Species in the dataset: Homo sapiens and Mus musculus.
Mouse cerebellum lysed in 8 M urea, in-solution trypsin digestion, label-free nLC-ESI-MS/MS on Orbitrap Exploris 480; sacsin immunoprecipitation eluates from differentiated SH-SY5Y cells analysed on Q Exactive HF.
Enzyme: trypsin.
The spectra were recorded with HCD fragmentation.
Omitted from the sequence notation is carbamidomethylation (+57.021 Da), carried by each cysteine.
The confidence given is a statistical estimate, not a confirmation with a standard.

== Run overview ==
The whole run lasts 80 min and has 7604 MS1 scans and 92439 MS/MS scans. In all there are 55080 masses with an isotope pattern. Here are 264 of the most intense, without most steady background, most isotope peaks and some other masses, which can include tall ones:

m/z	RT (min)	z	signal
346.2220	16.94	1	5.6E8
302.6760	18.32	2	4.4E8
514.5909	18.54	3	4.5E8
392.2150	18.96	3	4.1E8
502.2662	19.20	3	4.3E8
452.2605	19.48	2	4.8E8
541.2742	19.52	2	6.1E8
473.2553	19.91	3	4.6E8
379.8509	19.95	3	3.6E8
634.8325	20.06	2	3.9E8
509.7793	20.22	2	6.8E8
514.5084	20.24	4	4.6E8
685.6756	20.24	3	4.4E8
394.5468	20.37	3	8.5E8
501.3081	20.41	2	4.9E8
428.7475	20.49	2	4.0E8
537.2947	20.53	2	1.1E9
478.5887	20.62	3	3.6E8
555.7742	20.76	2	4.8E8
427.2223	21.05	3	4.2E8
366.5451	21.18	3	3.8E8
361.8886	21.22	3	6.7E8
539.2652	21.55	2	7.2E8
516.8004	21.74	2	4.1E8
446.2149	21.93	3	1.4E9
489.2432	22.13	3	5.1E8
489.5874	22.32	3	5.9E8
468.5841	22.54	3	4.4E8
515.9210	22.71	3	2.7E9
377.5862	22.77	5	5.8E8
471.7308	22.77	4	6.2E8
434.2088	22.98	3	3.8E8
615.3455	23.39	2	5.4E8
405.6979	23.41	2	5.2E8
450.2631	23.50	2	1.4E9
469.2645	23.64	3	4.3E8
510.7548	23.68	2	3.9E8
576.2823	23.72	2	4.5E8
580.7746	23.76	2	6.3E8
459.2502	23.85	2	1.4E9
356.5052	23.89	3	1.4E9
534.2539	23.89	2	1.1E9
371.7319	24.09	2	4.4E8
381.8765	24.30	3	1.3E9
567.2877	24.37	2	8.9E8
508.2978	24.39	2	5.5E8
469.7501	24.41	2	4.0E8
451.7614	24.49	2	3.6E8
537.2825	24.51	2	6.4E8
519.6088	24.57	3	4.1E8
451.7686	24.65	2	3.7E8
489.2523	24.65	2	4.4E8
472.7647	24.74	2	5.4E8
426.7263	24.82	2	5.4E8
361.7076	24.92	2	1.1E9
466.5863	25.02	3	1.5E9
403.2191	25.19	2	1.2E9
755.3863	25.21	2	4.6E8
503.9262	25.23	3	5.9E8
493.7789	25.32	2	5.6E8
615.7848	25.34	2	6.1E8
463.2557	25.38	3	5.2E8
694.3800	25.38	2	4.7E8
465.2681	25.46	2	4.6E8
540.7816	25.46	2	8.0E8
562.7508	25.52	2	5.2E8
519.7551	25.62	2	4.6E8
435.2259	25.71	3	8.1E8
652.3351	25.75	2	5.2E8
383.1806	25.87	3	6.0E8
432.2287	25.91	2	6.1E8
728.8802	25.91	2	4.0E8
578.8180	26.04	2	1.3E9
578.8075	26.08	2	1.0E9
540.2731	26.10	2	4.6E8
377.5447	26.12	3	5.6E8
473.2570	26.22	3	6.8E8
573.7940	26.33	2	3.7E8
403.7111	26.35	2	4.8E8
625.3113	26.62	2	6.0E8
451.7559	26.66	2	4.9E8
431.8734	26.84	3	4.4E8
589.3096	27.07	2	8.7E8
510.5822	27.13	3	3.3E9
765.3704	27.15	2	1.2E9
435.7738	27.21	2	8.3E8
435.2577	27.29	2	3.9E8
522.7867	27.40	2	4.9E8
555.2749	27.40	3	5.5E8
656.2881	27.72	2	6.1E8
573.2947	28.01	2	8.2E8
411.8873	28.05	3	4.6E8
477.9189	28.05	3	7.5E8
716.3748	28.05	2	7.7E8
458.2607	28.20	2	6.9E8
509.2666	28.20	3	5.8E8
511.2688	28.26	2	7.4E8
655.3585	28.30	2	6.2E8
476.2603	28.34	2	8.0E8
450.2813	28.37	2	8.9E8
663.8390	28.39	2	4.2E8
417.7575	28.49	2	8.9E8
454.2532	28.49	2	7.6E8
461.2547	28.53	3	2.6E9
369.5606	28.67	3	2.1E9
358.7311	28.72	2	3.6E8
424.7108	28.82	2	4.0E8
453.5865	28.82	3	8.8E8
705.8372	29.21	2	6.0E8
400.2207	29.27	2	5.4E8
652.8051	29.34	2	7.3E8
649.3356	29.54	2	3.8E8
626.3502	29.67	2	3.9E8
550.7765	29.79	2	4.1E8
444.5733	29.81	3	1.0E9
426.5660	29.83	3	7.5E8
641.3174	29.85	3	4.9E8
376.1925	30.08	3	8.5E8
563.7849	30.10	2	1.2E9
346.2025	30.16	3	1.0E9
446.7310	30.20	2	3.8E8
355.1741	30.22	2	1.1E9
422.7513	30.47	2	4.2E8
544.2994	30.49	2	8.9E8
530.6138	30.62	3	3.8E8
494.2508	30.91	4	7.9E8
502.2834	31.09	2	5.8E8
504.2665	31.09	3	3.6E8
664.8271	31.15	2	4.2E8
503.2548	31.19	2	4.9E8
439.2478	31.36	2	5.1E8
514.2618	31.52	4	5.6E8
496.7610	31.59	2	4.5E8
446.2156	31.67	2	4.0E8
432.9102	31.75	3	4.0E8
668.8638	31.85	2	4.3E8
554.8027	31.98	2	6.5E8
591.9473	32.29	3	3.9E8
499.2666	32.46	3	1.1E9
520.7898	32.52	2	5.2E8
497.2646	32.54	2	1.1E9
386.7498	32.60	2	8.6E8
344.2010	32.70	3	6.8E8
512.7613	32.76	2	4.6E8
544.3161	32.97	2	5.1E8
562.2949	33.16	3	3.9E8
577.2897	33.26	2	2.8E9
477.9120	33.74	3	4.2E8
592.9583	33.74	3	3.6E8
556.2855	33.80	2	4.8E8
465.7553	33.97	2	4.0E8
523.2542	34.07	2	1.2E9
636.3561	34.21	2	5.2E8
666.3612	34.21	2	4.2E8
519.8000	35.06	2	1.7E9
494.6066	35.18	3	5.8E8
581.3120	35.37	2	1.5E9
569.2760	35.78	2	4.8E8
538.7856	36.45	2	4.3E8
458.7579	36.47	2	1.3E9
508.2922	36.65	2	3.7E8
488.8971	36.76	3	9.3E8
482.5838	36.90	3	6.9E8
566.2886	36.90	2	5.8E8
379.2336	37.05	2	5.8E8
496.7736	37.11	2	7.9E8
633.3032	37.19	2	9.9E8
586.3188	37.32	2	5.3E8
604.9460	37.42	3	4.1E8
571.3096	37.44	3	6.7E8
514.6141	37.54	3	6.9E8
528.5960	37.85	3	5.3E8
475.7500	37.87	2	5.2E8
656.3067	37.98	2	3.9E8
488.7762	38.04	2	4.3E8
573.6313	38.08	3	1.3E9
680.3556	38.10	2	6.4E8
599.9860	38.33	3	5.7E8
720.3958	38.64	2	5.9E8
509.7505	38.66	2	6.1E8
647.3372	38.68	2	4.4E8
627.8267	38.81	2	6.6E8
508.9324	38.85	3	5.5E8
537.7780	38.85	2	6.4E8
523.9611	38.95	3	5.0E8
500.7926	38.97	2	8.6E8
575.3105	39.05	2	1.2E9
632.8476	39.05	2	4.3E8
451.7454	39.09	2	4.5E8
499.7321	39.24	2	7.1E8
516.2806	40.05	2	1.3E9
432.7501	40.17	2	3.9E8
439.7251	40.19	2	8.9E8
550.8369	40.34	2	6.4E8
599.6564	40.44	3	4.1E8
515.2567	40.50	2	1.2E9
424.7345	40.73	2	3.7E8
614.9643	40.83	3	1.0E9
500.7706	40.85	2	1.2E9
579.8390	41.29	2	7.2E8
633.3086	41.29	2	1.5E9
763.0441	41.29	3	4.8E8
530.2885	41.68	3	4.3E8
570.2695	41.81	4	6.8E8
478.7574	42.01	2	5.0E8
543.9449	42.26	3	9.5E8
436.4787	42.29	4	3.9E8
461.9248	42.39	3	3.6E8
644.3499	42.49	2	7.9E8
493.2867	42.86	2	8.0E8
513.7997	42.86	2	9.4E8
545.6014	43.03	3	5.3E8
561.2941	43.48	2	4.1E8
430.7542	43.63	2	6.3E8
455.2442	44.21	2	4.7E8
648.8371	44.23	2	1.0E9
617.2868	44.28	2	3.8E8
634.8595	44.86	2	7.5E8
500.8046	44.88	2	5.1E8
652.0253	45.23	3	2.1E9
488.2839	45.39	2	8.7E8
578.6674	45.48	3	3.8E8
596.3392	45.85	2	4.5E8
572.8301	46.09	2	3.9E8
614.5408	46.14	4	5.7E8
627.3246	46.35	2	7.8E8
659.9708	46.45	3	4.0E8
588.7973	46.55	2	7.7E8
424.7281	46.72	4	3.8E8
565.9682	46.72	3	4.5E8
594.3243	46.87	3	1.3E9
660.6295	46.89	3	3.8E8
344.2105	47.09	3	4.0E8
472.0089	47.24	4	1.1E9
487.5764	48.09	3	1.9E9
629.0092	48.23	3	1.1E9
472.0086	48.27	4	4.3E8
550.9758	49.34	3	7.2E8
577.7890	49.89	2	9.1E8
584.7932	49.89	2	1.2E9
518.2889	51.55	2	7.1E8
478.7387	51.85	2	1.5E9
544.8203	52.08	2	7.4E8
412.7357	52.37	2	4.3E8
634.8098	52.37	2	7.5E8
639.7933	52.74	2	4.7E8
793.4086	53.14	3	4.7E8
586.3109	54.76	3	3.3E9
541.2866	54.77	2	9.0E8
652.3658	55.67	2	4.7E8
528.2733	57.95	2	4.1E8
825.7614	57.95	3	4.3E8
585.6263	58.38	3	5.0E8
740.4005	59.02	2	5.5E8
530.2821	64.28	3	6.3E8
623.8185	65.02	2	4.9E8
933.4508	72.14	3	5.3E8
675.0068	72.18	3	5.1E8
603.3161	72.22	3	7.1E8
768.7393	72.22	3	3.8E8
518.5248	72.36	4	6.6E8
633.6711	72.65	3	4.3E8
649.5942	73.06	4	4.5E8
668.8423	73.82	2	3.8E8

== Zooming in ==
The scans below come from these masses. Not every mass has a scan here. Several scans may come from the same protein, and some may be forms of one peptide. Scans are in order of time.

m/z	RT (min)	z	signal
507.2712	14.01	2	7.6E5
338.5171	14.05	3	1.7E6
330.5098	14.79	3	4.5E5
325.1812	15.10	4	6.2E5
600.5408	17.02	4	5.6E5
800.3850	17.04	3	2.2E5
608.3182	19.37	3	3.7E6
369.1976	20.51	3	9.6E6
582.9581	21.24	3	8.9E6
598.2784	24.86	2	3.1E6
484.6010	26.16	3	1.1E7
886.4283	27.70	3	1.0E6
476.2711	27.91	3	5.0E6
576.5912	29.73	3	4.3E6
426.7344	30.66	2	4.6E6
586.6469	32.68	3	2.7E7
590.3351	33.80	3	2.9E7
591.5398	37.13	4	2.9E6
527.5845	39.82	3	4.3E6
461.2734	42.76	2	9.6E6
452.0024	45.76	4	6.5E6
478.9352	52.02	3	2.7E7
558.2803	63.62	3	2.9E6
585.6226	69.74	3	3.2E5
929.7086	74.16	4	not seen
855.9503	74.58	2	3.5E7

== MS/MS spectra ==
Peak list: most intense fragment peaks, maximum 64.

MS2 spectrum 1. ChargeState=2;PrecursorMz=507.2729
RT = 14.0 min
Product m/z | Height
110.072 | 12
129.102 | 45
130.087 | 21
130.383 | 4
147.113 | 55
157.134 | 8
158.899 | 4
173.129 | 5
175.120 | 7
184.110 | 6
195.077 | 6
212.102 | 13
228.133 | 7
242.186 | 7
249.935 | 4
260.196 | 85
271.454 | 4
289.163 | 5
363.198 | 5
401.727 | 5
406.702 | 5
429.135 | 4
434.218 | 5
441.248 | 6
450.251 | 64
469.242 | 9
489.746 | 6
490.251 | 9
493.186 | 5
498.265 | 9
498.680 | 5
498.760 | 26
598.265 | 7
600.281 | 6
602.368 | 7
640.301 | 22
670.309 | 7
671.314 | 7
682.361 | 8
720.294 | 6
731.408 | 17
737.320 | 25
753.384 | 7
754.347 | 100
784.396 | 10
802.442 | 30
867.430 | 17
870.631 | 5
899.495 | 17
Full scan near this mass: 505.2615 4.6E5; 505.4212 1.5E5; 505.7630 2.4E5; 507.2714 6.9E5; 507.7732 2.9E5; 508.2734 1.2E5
Fragment assignments: y1-H2O (129.102), y1-NH3 (130.087), y1 (147.113), a2 (184.110), b2-NH3 (195.077), b2 (212.102), y2-H2O (242.186), y2 (260.196), y7++ (401.727), b8++ (434.218), y8-H2O++ (441.248), y8++ (450.251), precursor-H2O++ (498.265), precursor-NH3++ (498.760), y5 (602.368), int. PAERAD (640.301), y6 (731.408), b7-NH3 (737.320), b7 (754.347), y7 (802.442), b8 (867.430), y8 (899.495)
Proposed peptide: NPAERADLK
ID confidence: 99%
Other candidates: none found
Source protein: Dual specificity mitogen-activated protein kinase kinase 1 (Map2k1, P31938) (or a close relative)

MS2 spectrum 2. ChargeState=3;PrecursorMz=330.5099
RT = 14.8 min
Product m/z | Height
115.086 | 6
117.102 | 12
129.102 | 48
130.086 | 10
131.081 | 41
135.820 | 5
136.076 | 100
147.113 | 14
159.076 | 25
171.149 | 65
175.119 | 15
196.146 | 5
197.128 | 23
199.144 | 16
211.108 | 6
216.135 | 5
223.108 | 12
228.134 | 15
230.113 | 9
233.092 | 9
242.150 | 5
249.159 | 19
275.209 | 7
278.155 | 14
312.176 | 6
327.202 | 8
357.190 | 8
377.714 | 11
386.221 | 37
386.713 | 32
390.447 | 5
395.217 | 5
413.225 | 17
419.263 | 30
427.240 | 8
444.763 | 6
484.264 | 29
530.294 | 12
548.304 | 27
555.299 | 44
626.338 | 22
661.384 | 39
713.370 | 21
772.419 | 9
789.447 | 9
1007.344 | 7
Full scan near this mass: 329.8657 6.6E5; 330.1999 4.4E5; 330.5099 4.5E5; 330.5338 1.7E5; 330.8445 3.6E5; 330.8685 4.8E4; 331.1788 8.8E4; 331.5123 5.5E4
Fragment assignments: imm Y (136.076), y1 (175.119), int. SAA (230.113), a2 (249.159), y5++ (278.155), y2 (312.176), y7++ (357.190), y3-H2O (395.217), y3 (413.225), y4 (484.264), y5 (555.299), y6 (626.338), y7 (713.370)
Proposed peptide: LYSAAATHR
ID confidence: 99%
Other candidates: none found
Source protein: Atlastin-1 (Atl1, Q8BH66)

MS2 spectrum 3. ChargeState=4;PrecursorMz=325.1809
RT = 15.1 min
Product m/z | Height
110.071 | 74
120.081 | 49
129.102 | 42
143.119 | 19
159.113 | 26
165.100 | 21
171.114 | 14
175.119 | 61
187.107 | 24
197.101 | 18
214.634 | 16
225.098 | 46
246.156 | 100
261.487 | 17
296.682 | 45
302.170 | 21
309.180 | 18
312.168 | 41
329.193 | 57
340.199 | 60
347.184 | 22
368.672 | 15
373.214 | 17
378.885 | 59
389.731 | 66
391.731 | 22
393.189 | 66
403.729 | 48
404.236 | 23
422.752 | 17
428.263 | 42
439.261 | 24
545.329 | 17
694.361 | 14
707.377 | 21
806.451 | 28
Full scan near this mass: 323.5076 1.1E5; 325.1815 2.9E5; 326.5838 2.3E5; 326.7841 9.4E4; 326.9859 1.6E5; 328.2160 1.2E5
Fragment assignments: imm H (110.071), a2 (159.113), y3-CH4SO++ (165.100), y1 (175.119), b2 (187.107), y3++ (197.101), y2 (246.156), precursor-CH4SO++++ (309.180), y3-CH4SO (329.193), b7++ (347.184), y3 (393.189), b8++ (403.729), y4-CH4SO (428.263), b8 (806.451)
Proposed peptide: VSHKPSGLVM(+15.99)AR
ID confidence: 99%
Other candidates: none found
Source protein: Dual specificity mitogen-activated protein kinase kinase 1 (Map2k1, P31938)

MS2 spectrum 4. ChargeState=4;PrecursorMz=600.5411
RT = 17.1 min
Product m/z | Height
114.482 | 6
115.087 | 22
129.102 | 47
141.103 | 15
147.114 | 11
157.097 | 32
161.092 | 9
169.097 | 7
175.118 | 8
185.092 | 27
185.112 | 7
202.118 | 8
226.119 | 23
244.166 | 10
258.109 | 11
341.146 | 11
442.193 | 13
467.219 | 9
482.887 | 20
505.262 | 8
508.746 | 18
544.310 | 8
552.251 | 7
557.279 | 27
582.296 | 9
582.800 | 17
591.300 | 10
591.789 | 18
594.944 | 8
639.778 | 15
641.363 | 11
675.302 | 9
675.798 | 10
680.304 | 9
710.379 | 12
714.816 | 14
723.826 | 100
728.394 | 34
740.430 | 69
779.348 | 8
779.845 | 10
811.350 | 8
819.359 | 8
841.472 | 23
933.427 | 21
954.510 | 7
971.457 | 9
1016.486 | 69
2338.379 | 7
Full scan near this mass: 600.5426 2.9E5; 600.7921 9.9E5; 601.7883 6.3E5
Fragment assignments: y1-H2O (129.102), y1 (147.114), y4+++ (169.097), int. GAE (258.109), int. ESPQ (442.193), y8++ (467.219), y14+++ (482.887), y12++ (639.778), b7 (641.363), y13++ (675.302), y13++ isotope (675.798), b8-H2O (710.379), y14-H2O++ (714.816), y14++ (723.826), b8 (728.394), y15-NH3++ (779.348), y15-NH3++ isotope (779.845), y8 (933.427)
Proposed peptide: KLAAGAESPQPASGNSPSEDDRSK
ID confidence: 90%
Other candidates: none found
Source protein: Protein kinase C epsilon type (Prkce, P16054)

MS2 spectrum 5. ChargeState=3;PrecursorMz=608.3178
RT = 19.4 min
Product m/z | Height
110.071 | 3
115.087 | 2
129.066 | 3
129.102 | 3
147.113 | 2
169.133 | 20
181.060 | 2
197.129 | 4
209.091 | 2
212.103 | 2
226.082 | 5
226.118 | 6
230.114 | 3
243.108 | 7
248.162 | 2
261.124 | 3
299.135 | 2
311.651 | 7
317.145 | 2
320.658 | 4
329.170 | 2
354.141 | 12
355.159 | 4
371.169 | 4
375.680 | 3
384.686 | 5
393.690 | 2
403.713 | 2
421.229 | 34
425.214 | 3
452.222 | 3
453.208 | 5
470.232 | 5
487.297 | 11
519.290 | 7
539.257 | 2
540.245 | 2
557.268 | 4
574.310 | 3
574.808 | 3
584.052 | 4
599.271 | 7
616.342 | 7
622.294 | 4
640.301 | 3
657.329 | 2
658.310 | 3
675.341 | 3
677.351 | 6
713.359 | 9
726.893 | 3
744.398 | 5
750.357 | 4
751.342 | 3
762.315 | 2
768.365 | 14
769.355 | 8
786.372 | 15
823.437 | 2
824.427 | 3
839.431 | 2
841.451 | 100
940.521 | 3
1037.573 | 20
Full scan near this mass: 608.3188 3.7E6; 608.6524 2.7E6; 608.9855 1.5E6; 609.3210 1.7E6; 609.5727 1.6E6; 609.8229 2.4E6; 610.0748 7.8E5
Fragment assignments: y1-H2O (129.102), y1 (147.113), int. PV-CO (169.133), int. PV (197.129), int. TQ-H2O (212.103), b2-NH3 (226.082), int. QP (226.118), int. TQ (230.114), b2 (243.108), int. STQ-H2O (299.135), int. STQ (317.145), b3-NH3 (354.141), int. PQE (355.159), b3 (371.169), y7++ (421.229), b4-H2O (452.222), b4-NH3 (453.208), b4 (470.232), y4 (487.297), y9++ (519.290), b5-H2O (539.257), b5-NH3 (540.245), b5 (557.268), y10-H2O++ (574.310), y10-NH3++ (574.808), y5 (616.342), b6-H2O (640.301), b6 (658.310), y12++ (677.351), y13++ (726.893), y6 (744.398), b7-H2O (768.365), b7-NH3 (769.355), b7 (786.372), y7-H2O (823.437), y7-NH3 (824.427), y15-NH3++ (839.431), y7 (841.451), y8 (940.521), y9 (1037.573)
Proposed peptide: QNQVSTQPVPQEPSRK
ID confidence: 99%
Other candidates: none found
Source protein: Catenin delta-2 (Ctnnd2, O35927)

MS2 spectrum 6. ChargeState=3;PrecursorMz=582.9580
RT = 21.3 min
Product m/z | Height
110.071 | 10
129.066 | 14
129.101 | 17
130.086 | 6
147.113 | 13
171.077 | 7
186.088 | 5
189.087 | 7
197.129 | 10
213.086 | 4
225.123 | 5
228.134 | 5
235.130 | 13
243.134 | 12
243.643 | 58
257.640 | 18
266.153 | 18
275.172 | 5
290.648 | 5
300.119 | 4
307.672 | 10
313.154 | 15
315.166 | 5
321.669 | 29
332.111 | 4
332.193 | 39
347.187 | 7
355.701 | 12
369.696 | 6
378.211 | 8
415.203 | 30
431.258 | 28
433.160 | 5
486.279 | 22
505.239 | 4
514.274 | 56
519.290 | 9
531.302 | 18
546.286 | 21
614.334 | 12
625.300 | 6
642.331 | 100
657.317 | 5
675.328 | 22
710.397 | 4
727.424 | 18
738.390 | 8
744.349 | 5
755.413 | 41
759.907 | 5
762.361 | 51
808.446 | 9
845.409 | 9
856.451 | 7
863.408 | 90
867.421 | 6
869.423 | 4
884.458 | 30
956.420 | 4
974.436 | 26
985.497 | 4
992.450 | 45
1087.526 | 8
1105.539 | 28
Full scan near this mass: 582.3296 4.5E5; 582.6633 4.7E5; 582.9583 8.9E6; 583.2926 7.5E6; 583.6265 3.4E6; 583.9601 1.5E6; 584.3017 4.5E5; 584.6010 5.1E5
Fragment assignments: y1-H2O (129.101), y1-NH3 (130.086), y1 (147.113), int. TS-H2O (171.077), int. GQ (186.088), int. TS (189.087), int. LE-H2O (225.123), int. VQ (228.134), int. LE (243.134), b5++ (257.640), y2 (275.172), b6-NH3++ (313.154), y3-NH3 (315.166), b6++ (321.669), int. SED (332.111), y3 (332.193), b7-NH3++ (369.696), b7++ (378.211), b4 (415.203), y4 (431.258), a5 (486.279), b5 (514.274), y5 (546.286), a6 (614.334), b6-NH3 (625.300), b6 (642.331), y6-H2O (657.317), y6 (675.328), a7 (727.424), b7-NH3 (738.390), y7-H2O (744.349), b7 (755.413), y7 (762.361), y8 (863.408), b8-NH3 (867.421), b8 (884.458), y9-H2O (974.436), b9 (985.497), y9 (992.450), y10-H2O (1087.526), y10 (1105.539)
Proposed peptide: SRGNVQLETSEDVGQK
ID confidence: 99%
Other candidates: none found
Source protein: Inositol-trisphosphate 3-kinase A (Itpka, Q8R071)

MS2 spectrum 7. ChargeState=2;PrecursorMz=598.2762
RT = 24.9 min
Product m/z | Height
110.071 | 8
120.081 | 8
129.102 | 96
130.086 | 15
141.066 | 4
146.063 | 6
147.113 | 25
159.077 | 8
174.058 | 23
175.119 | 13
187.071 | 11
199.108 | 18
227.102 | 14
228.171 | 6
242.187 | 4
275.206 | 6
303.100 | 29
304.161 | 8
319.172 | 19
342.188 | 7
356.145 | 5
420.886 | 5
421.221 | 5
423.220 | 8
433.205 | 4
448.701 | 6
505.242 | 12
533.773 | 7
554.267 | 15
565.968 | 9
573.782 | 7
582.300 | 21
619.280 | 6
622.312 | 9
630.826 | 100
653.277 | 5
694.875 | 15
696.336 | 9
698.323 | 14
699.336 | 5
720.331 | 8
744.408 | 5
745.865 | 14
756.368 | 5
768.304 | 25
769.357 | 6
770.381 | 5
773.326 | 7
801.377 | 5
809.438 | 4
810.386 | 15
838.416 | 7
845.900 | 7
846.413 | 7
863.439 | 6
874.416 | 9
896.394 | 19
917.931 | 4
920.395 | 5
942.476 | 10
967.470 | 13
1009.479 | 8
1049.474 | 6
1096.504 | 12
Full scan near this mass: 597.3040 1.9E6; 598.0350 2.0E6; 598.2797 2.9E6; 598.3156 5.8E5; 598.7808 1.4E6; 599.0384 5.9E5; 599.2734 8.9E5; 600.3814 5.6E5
Fragment assignments: imm F (120.081), y1-H2O (129.102), y1-NH3 (130.086), y1 (147.113), a2 (159.077), b2 (187.071), y3 (423.220), y7++ (448.701), y8++ (505.242), y5 (653.277), y6 (768.304), b7 (773.326), y7 (896.394), b8 (920.395), y8 (1009.479)
Proposed peptide: GELKDDDFEK
ID confidence: 99%
Other candidates: none found
Source protein: Dual specificity mitogen-activated protein kinase kinase 1 (Map2k1, P31938)

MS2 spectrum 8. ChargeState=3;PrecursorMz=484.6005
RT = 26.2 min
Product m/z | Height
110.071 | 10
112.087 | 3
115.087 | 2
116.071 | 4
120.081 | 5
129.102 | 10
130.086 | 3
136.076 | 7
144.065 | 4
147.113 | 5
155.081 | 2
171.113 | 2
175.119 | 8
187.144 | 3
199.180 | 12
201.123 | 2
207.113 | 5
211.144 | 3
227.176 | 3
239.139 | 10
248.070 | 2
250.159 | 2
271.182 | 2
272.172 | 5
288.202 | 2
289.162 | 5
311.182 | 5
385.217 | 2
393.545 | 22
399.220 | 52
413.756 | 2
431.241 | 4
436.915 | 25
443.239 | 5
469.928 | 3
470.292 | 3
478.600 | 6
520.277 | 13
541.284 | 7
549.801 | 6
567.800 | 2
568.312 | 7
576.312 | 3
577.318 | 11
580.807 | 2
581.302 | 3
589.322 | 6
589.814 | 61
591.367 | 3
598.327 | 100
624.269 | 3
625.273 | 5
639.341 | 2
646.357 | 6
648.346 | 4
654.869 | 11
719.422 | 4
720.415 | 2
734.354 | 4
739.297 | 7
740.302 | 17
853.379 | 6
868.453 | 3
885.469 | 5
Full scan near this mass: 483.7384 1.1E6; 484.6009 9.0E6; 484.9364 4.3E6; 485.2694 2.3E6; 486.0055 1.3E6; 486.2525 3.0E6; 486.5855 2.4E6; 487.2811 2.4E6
Fragment assignments: imm R-NH3 (112.087), a1 (116.071), b1 (144.065), int. PG (155.081), y1 (175.119), int. LP (211.144), b2-H2O (239.139), y4++ (250.159), y2 (272.172), int. PGR (311.182), y11+++ (399.220), y12+++ (436.915), y8++ (443.239), precursor-H2O+++ (478.600), y10-NH3++ (541.284), y10++ (549.801), y11-H2O++ (589.322), y11-NH3++ (589.814), y11++ (598.327), b12++ (639.341), y12++ (654.869), y8 (885.469)
Proposed peptide: (+42.01)-TLPGRPTGMARPR
ID confidence: 99%
Other candidates: none found
Source protein: Inositol-trisphosphate 3-kinase A (Itpka, Q8R071)

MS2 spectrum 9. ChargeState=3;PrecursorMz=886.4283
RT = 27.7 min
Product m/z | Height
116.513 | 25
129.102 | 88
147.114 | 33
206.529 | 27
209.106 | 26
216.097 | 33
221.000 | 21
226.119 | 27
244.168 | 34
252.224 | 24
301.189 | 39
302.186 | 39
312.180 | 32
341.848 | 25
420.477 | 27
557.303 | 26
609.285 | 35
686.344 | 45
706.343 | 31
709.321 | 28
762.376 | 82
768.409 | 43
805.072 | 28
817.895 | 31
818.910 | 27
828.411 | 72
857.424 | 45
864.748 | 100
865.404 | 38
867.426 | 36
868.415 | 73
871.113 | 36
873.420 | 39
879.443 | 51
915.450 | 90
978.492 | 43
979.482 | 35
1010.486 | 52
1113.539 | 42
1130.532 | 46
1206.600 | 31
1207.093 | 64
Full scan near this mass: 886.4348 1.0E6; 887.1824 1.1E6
Fragment assignments: none
Proposed peptide: none found

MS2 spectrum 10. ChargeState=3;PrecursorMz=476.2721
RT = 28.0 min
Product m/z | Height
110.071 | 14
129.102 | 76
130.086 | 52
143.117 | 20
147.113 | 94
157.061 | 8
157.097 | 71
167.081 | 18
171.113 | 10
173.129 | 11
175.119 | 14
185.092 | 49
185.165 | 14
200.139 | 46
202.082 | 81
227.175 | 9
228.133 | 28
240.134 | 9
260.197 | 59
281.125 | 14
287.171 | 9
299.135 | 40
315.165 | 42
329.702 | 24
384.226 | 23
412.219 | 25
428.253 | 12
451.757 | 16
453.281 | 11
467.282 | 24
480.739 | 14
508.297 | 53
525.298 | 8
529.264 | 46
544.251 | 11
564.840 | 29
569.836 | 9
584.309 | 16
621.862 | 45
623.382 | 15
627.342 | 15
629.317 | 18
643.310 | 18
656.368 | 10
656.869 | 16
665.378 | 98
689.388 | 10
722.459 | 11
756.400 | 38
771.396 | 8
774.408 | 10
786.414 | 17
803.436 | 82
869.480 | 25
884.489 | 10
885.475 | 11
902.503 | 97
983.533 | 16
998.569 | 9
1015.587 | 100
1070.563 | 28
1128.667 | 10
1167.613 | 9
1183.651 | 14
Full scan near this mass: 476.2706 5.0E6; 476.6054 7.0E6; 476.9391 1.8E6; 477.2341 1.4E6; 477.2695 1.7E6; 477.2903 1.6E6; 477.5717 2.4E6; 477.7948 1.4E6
Fragment assignments: y1-H2O (129.102), y1-NH3 (130.086), y1 (147.113), a2 (157.097), b2-H2O (167.081), b2 (185.092), int. NI-CO (200.139), int. SN (202.082), int. IL (227.175), int. NI (228.133), y2 (260.197), b3-H2O (281.125), b3 (299.135), int. SNI (315.165), a4 (384.226), b4 (412.219), y4-H2O (428.253), y8++ (451.757), y9++ (508.297), b5 (525.298), y10++ (564.840), b11++ (584.309), y11++ (621.862), y12-H2O++ (656.368), y12-NH3++ (656.869), y12++ (665.378), y6 (689.388), y7-NH3 (786.414), y7 (803.436), y8-H2O (884.489), y8-NH3 (885.475), y8 (902.503), y9-NH3 (998.569), y9 (1015.587), y10 (1128.667), b11 (1167.613)
Proposed peptide: PSNILVNSRGEIK
ID confidence: 99%
Other candidates: none found
Source protein: Dual specificity mitogen-activated protein kinase kinase 1 (Map2k1, P31938) (or a close relative)

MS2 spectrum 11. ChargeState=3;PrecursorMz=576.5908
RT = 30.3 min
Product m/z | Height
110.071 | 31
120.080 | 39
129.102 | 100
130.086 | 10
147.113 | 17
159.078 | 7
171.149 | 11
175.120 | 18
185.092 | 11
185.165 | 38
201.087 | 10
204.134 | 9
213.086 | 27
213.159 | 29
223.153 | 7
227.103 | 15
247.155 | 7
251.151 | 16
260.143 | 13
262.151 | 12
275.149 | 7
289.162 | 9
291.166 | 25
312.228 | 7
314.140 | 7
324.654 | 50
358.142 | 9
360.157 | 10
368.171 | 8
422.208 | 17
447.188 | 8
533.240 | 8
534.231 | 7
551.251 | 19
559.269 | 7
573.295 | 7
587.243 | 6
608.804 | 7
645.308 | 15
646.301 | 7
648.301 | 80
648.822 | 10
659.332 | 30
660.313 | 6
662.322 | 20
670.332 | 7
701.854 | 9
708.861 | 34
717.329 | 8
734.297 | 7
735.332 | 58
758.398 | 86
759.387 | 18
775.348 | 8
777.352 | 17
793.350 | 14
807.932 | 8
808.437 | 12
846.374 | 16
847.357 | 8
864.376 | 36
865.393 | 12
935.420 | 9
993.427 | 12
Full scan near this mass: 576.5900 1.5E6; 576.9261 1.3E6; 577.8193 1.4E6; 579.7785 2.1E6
Fragment assignments: imm F (120.080), y1-H2O (129.102), y1-NH3 (130.086), y1 (147.113), y2 (204.134), b2 (260.143), y3 (291.166), y6++ (324.654), int. PEM (358.142), int. PDF (360.157), y7++ (368.171), y4 (422.208), int. PDFS (447.188), y5-H2O (533.240), y5-NH3 (534.231), y5 (551.251), y6 (648.301), y7-H2O (717.329), y7 (735.332), b7-H2O (775.348), b7 (793.350), b8-H2O (846.374), b8-NH3 (847.357), y9 (935.420), b9 (993.427)
Proposed peptide: MKPDFSSAESPEMSGK
ID confidence: 99%
Other candidates: none found
Source protein: Dehydrogenase/reductase SDR family member 1 (Dhrs1, Q99L04)

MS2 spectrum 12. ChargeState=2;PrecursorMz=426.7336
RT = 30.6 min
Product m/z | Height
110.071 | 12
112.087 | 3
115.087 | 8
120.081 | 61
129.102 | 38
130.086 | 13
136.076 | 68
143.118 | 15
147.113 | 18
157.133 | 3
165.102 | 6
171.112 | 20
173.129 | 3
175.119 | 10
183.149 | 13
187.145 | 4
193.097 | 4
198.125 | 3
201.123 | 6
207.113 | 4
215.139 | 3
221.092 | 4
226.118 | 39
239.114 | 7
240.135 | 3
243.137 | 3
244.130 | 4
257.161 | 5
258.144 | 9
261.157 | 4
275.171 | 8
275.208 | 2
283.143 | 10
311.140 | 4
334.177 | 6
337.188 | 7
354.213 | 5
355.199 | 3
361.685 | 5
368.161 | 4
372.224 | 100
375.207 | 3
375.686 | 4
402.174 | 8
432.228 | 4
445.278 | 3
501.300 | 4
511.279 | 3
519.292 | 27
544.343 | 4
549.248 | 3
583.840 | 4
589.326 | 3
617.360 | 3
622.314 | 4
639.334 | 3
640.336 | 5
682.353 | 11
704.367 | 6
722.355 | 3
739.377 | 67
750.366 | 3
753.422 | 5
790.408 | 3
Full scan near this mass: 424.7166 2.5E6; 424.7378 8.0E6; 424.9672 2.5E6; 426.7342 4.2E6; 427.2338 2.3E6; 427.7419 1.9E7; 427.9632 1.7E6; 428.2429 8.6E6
Fragment assignments: imm F (120.081), y1-H2O (129.102), y1-NH3 (130.086), imm Y (136.076), a2 (143.118), y1 (147.113), b2 (171.112), int. GY-CO (193.097), int. PQ-CO (198.125), int. GY (221.092), int. PQ (226.118), y2-H2O (257.161), y2-NH3 (258.144), y2 (275.171), int. YF-CO (283.143), int. YF (311.140), b3 (334.177), y3-H2O (354.213), y3-NH3 (355.199), int. GYF (368.161), y3 (372.224), y4 (519.292), y5 (682.353), y6-NH3 (722.355), y6 (739.377)
Proposed peptide: LGYFPQK
ID confidence: 99%
Other candidates: none found
Source protein: Cannabinoid receptor 1 (Cnr1, P47746)

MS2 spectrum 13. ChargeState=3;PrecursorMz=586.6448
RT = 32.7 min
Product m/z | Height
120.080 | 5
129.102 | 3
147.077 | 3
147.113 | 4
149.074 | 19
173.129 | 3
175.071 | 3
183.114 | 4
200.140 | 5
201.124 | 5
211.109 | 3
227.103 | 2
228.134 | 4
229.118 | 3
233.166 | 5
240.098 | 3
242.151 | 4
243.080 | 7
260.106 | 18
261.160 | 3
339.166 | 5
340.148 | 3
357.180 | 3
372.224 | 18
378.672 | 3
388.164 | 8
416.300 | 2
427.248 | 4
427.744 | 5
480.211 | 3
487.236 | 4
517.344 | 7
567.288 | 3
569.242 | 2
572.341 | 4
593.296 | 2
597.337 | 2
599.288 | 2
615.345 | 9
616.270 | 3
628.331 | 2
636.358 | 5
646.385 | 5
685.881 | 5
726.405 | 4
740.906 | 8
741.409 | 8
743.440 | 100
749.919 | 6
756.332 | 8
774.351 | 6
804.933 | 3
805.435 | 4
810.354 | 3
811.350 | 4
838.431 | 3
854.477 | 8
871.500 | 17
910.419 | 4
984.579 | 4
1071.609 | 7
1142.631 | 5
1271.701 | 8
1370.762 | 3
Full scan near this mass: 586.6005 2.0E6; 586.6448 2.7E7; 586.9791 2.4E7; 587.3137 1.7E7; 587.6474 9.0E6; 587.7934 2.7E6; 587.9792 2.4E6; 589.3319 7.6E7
Fragment assignments: y1-H2O (129.102), y1 (147.113), int. SL-CO (173.129), int. SL-H2O (183.114), y3-NH3++ (200.140), int. SL (201.124), int. VE-H2O (211.109), int. PE (227.103), int. QV (228.134), int. VE (229.118), int. LQ (242.151), b2-NH3 (243.080), b2 (260.106), y6++ (372.224), b3 (388.164), y3 (416.300), y7-H2O++ (427.248), y7-NH3++ (427.744), b4 (487.236), y4 (517.344), int. PETLR (597.337), b5 (616.270), y11++ (636.358), y5 (646.385), y12++ (685.881), y6-NH3 (726.405), y13-H2O++ (740.906), y13-NH3++ (741.409), y6 (743.440), y13++ (749.919), b7-H2O (756.332), b7 (774.351), y14-H2O++ (804.933), y14-NH3++ (805.435), y7-NH3 (854.477), y7 (871.500), y8 (984.579), y9 (1071.609), y10 (1142.631), y11 (1271.701), y12 (1370.762)
Proposed peptide: MQQVEASLQPETLRK
ID confidence: 99%
Other candidates: none found
Source protein: Serine protease inhibitor A3K (Serpina3k, P07759) (or a close relative)

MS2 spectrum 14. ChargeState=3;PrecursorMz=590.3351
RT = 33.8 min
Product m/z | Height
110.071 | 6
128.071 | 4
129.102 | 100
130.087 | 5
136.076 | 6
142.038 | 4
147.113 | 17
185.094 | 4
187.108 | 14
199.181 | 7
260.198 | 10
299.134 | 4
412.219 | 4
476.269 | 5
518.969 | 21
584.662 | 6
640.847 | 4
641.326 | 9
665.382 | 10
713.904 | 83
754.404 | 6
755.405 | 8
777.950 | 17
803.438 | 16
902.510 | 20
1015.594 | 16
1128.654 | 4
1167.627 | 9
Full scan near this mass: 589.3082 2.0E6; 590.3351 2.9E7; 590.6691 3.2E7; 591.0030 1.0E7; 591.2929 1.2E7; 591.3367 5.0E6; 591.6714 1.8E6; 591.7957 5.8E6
Against scan 10, the neutral mass is about 342.19 Da heavier. Shared peaks include that scan's y1, y2, y7, y8, y9, y10 and y12++. Shifted by that mass, divided by the ion's charge: scan 10's b3 to 641.326 (b6 here), b4 to 754.404 (b7 here), b11++ to 755.405 (b14++ here).
Fragment assignments: y1-H2O (129.102), y1-NH3 (130.087), y1 (147.113), int. PS (185.094), a2 (187.108), y2 (260.198), int. PSN (299.134), int. PSNI (412.219), y13+++ (476.269), y14+++ (518.969), precursor-NH3+++ (584.662), b6 (641.326), y12++ (665.382), y13++ (713.904), b7 (754.404), b14++ (755.405), y14++ (777.950), y7 (803.438), y8 (902.510), y9 (1015.594), y10 (1128.654), b11 (1167.627)
Proposed peptide: DVKPSNILVNSRGEIK
ID confidence: 99%
Other candidates: none found
Source protein: Dual specificity mitogen-activated protein kinase kinase 1 (Map2k1, P31938) (or a close relative)

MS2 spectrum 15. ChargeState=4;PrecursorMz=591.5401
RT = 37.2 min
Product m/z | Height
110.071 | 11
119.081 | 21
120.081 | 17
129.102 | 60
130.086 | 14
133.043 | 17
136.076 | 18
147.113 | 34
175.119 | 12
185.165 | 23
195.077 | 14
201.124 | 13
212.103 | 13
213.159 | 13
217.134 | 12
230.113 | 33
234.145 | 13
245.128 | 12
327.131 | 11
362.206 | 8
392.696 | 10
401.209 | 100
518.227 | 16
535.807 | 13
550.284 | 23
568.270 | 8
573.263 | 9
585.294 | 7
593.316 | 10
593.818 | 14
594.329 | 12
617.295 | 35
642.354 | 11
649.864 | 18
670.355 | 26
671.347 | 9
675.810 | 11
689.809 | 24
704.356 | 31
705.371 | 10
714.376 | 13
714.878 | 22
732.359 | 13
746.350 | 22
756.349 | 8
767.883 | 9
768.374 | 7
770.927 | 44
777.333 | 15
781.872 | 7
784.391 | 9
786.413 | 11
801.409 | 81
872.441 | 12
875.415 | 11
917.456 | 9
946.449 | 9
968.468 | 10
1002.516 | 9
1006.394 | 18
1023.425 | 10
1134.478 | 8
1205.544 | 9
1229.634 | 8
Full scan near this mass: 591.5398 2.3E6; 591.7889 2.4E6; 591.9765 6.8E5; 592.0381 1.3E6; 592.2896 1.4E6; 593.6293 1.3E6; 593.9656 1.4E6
Fragment assignments: imm F (120.081), y1-H2O (129.102), y1-NH3 (130.086), imm C(cam) (133.043), y1 (147.113), int. PN (212.103), int. PF-CO (217.134), y2 (234.145), int. PF (245.128), int. PND (327.131), y3 (362.206), y7-NH3++ (392.696), y7++ (401.209), b4 (518.227), int. PNDLQ (568.270), b5 (617.295), b12++ (689.809), y6 (704.356), b13++ (746.350), b6 (777.333), b14++ (781.872), y7 (801.409), y8 (872.441), b9 (1006.394)
Proposed peptide: KMEEVCGGDKPFLAPNDLQSK
ID confidence: 99%
Other candidates: none found
Source protein: Atlastin-1 (Atl1, Q8BH66)

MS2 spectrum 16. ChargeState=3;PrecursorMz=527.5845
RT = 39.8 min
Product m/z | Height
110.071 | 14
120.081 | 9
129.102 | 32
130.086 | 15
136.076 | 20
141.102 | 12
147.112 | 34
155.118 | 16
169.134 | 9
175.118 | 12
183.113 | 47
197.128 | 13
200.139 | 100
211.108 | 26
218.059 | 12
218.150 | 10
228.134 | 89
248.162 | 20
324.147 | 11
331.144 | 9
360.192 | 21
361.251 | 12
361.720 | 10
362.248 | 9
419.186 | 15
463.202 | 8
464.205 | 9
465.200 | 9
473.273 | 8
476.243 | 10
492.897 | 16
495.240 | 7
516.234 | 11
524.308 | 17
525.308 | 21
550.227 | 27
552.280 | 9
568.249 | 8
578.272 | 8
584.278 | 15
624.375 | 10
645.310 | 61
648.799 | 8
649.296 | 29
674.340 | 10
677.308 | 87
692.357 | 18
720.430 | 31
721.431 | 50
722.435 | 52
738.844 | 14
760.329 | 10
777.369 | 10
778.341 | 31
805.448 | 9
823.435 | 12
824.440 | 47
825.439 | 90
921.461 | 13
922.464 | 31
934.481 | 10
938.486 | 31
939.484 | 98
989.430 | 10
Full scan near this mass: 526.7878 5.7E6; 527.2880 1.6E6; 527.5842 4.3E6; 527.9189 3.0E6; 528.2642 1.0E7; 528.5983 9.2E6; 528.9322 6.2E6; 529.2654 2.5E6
Fragment assignments: y1-H2O (129.102), y1-NH3 (130.086), y1 (147.112), a2 (200.139), b2-NH3 (211.108), y2 (218.150), b2 (228.134), y8++ (476.243), y10-CH4SO++ (552.280), y10++ (584.278), y12-CH4SO++ (645.310), y11++ (648.799), y12++ (677.308)
Proposed peptide: NLGESEIRDAMM(+15.99)AK
ID confidence: 50%
Other candidates: NLGESEIRDAM(+15.99)MAK (prob. 40%)
The fragments leave the site open.
Source protein: 26S proteasome non-ATPase regulatory subunit 6 (Psmd6, Q99JI4)

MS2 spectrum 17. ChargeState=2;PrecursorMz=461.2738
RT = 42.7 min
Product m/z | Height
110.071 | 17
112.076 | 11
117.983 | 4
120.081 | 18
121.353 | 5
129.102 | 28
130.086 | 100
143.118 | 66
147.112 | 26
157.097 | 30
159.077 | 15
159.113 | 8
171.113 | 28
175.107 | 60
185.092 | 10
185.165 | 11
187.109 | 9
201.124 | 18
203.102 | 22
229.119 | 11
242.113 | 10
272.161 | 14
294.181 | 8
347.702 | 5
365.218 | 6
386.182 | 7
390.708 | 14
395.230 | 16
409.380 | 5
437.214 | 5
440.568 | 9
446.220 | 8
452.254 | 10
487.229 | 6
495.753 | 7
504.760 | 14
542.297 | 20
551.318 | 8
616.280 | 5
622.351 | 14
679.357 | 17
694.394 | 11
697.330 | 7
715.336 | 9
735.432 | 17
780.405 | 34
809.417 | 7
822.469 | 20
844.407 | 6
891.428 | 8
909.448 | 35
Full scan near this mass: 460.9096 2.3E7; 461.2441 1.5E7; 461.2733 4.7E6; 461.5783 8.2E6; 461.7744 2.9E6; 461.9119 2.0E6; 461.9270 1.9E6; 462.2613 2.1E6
Fragment assignments: imm F (120.081), y1-H2O (129.102), y1-NH3 (130.086), y1 (147.112), a2 (159.113), b2 (187.109), int. SLA (272.161), y2 (294.181), y3 (365.218), y4 (452.254), y5 (551.318), y6 (622.351), y7 (735.432), y8 (822.469)
Proposed peptide: VSLAVSAFK
ID confidence: 99%
Other candidates: none found
Source protein: PHD finger protein 24 (Phf24, Q80TL4)
Likely interfering peptide: TTGIVETHFTFK, 3+, precursor 460.91. Ions: b2 (203.102), y3 (395.230), y4 (542.297), y5 (679.357), y6 (780.405), y7 (909.448)

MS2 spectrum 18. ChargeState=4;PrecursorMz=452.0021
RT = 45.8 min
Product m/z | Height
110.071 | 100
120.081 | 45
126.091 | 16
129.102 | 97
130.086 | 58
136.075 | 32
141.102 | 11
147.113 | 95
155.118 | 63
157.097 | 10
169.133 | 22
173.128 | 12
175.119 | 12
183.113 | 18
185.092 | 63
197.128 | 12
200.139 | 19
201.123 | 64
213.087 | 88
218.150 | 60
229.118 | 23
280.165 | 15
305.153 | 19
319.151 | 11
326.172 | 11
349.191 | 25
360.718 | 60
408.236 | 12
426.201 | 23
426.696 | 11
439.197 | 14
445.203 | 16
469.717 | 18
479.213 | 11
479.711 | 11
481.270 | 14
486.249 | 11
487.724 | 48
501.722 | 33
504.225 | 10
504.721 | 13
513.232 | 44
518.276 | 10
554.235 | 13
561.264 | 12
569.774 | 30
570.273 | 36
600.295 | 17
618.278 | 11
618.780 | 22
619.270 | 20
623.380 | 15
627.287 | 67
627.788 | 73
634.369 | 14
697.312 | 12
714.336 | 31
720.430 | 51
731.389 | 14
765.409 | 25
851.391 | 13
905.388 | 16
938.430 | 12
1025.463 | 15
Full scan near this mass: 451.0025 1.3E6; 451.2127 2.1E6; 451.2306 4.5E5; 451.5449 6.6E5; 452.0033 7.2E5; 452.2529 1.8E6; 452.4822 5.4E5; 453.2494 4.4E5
Fragment assignments: imm F (120.081), y1-H2O (129.102), y1-NH3 (130.086), y1 (147.113), y8++ (481.270), b4 (518.276), y5 (634.369), b6 (731.389), y6 (765.409)
Proposed peptide: IRTM(+15.99)VNLPVMSPFRK
ID confidence: 90%
Other candidates: none found
Source protein: Inositol-trisphosphate 3-kinase A (Itpka, Q8R071)

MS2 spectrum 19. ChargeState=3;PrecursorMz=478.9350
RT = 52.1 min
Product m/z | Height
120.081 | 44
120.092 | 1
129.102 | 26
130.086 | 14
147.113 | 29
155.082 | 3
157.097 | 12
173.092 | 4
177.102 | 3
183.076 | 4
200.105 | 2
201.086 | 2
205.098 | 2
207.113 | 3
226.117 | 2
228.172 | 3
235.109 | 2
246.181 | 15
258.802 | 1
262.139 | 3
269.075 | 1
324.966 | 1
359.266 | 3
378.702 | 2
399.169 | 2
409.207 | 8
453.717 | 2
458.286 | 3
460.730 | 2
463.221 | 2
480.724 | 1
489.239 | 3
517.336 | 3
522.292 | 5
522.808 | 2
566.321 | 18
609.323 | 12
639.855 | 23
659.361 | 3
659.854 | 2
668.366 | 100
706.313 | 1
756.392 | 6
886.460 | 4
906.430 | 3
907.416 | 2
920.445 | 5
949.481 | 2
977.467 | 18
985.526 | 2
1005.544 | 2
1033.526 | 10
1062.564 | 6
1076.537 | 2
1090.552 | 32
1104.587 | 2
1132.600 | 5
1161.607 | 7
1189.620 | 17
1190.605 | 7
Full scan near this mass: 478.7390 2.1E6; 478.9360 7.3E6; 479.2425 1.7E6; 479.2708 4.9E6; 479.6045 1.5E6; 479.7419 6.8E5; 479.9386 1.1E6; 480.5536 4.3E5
Fragment assignments: imm F (120.081), a2 (129.102), y1-NH3 (130.086), y1 (147.113), b2 (157.097), int. GF-CO (177.102), int. GF (205.098), int. FS-CO (207.113), y2-H2O (228.172), int. FS (235.109), y2 (246.181), y3 (359.266), y8++ (458.286), y5 (517.336), y9++ (522.808), y10++ (566.321), y11++ (639.855), y12-H2O++ (659.361), y12-NH3++ (659.854), y12++ (668.366), b10 (1076.537), b11 (1189.620)
Proposed peptide: VGFSERELSALVK
ID confidence: 99%
Other candidates: none found
Source protein: Protein SGT1 homolog (Sugt1, Q9CX34)
Likely interfering peptide: EAFSLFDK, 2+, precursor 478.74. Ions: b2 (201.086), y2 (262.139), y3 (409.207), y4 (522.292), y5 (609.323), y6 (756.392)

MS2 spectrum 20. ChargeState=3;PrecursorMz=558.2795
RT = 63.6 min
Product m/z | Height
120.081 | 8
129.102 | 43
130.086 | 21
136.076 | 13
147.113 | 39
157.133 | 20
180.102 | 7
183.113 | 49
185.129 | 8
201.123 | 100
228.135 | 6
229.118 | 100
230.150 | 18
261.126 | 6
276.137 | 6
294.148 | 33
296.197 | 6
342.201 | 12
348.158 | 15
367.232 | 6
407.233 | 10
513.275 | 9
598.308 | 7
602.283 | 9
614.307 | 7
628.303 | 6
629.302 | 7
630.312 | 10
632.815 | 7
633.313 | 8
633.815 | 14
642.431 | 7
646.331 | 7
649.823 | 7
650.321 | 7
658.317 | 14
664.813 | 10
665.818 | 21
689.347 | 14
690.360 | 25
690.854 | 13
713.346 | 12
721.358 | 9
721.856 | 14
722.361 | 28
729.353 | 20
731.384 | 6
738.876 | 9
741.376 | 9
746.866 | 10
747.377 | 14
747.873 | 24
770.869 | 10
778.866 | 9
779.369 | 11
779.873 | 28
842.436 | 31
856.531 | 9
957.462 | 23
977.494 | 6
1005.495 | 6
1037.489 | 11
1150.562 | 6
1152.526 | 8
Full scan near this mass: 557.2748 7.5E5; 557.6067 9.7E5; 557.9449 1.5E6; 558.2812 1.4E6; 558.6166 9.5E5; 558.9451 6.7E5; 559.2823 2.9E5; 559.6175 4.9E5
Fragment assignments: y1-H2O (129.102), y1-NH3 (130.086), y1 (147.113), a2 (201.123), b2 (229.118), y5++ (294.148), a6 (630.312), b6 (658.317), y13-H2O++ (713.346), y13++ (722.361), b7 (729.353), y7 (842.436)
Proposed peptide: DLKGDEATVRDTHSK at M+1
ID confidence: 60%
Other candidates: something else (prob. 40%)
Source protein: Delta-like protein 1 (Dll1, Q61483), if the peptide is right

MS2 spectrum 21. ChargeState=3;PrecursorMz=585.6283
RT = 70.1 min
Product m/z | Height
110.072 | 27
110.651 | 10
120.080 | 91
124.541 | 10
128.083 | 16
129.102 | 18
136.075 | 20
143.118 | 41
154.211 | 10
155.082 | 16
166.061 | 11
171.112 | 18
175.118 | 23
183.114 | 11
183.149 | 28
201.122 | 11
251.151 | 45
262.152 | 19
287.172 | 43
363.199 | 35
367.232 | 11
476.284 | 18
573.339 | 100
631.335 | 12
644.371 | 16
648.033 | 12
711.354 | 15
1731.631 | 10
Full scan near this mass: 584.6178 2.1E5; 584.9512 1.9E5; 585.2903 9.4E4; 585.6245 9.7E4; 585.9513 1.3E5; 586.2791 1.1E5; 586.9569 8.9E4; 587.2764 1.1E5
Fragment assignments: none
Proposed peptide: not identified

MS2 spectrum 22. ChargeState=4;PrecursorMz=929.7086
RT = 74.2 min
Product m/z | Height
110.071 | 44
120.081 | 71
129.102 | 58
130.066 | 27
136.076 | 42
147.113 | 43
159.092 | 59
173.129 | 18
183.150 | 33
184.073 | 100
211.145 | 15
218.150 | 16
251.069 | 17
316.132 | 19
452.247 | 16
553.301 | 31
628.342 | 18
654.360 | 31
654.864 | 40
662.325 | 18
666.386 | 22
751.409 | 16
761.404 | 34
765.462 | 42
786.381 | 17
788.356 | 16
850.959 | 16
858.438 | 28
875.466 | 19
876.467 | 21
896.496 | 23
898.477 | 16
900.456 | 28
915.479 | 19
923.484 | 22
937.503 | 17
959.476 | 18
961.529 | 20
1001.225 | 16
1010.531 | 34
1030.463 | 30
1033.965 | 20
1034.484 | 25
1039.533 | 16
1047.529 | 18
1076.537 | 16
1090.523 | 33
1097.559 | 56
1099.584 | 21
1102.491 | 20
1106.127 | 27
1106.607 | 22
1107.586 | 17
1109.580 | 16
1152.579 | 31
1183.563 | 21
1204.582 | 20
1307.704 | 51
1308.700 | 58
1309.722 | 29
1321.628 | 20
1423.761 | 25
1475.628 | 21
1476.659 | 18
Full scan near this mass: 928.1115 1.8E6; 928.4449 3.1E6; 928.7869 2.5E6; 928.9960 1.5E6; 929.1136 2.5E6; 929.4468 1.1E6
Fragment assignments: imm H (110.071), imm Y (136.076), imm W (159.092), y6 (662.325), y7 (761.404), y9 (961.529), b18++ (1033.965), y19++ (1039.533), b19++ (1090.523), b20++ (1183.563)
Proposed peptide: SYMSPERLQGTHYSVQSDIWSMGLSLVEMAVGR at M+1
ID confidence: 50%
Other candidates: something else (prob. 50%)
Source protein: Dual specificity mitogen-activated protein kinase kinase 1 (Map2k1, P31938), if the peptide is right

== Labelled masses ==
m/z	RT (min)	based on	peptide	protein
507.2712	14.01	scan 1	NPAERADLK	Map2k1 (or a close relative)
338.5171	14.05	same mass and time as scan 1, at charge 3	NPAERADLK	Map2k1 (or a close relative)
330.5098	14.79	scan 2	LYSAAATHR	Atl1
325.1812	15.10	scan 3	VSHKPSGLVM(+15.99)AR	Map2k1
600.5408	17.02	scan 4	KLAAGAESPQPASGNSPSEDDRSK	Prkce
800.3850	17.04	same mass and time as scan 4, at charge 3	KLAAGAESPQPASGNSPSEDDRSK	Prkce
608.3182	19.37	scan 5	QNQVSTQPVPQEPSRK	Ctnnd2
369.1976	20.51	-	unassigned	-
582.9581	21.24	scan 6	SRGNVQLETSEDVGQK	Itpka
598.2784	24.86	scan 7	GELKDDDFEK	Map2k1
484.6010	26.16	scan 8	(+42.01)-TLPGRPTGMARPR	Itpka
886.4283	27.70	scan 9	unassigned	-
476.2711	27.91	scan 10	PSNILVNSRGEIK	Map2k1 (or a close relative)
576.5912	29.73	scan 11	MKPDFSSAESPEMSGK	Dhrs1
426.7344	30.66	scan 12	LGYFPQK	Cnr1
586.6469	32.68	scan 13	MQQVEASLQPETLRK	Serpina3k (or a close relative)
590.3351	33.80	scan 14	DVKPSNILVNSRGEIK	Map2k1 (or a close relative)
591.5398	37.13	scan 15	KMEEVCGGDKPFLAPNDLQSK	Atl1
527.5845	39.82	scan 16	NLGESEIRDAMM(+15.99)AK (site uncertain)	Psmd6
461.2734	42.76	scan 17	VSLAVSAFK	Phf24
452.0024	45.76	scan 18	IRTM(+15.99)VNLPVMSPFRK	Itpka
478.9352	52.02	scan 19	VGFSERELSALVK	Sugt1
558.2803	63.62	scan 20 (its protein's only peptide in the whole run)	DLKGDEATVRDTHSK at M+1 (uncertain)	Dll1, if the peptide is right (rests on one peptide)
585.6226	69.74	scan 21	unassigned	-
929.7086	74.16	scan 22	SYMSPERLQGTHYSVQSDIWSMGLSLVEMAVGR at M+1 (only a guess)	Map2k1, if the peptide is right
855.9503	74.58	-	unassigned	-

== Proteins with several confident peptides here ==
- Scans 1, 3, 7, 10 and 14: 5 peptides of Dual specificity mitogen-activated protein kinase kinase 1 (Map2k1, P31938). These scans cover residues 61-70, 85-96, 190-205 and 345-353 of its 393 residues. 3 of the peptides could also come from a close relative. Scan 22 may belong here too.
- Scans 2 and 15: 2 peptides of Atlastin-1 (Atl1, Q8BH66). These scans cover residues 370-390 and 527-535 of its 558 residues.
- Scans 6, 8 and 18: 3 peptides of Inositol-trisphosphate 3-kinase A (Itpka, Q8R071). These scans cover residues 2-14, 147-162 and 168-182 of its 459 residues.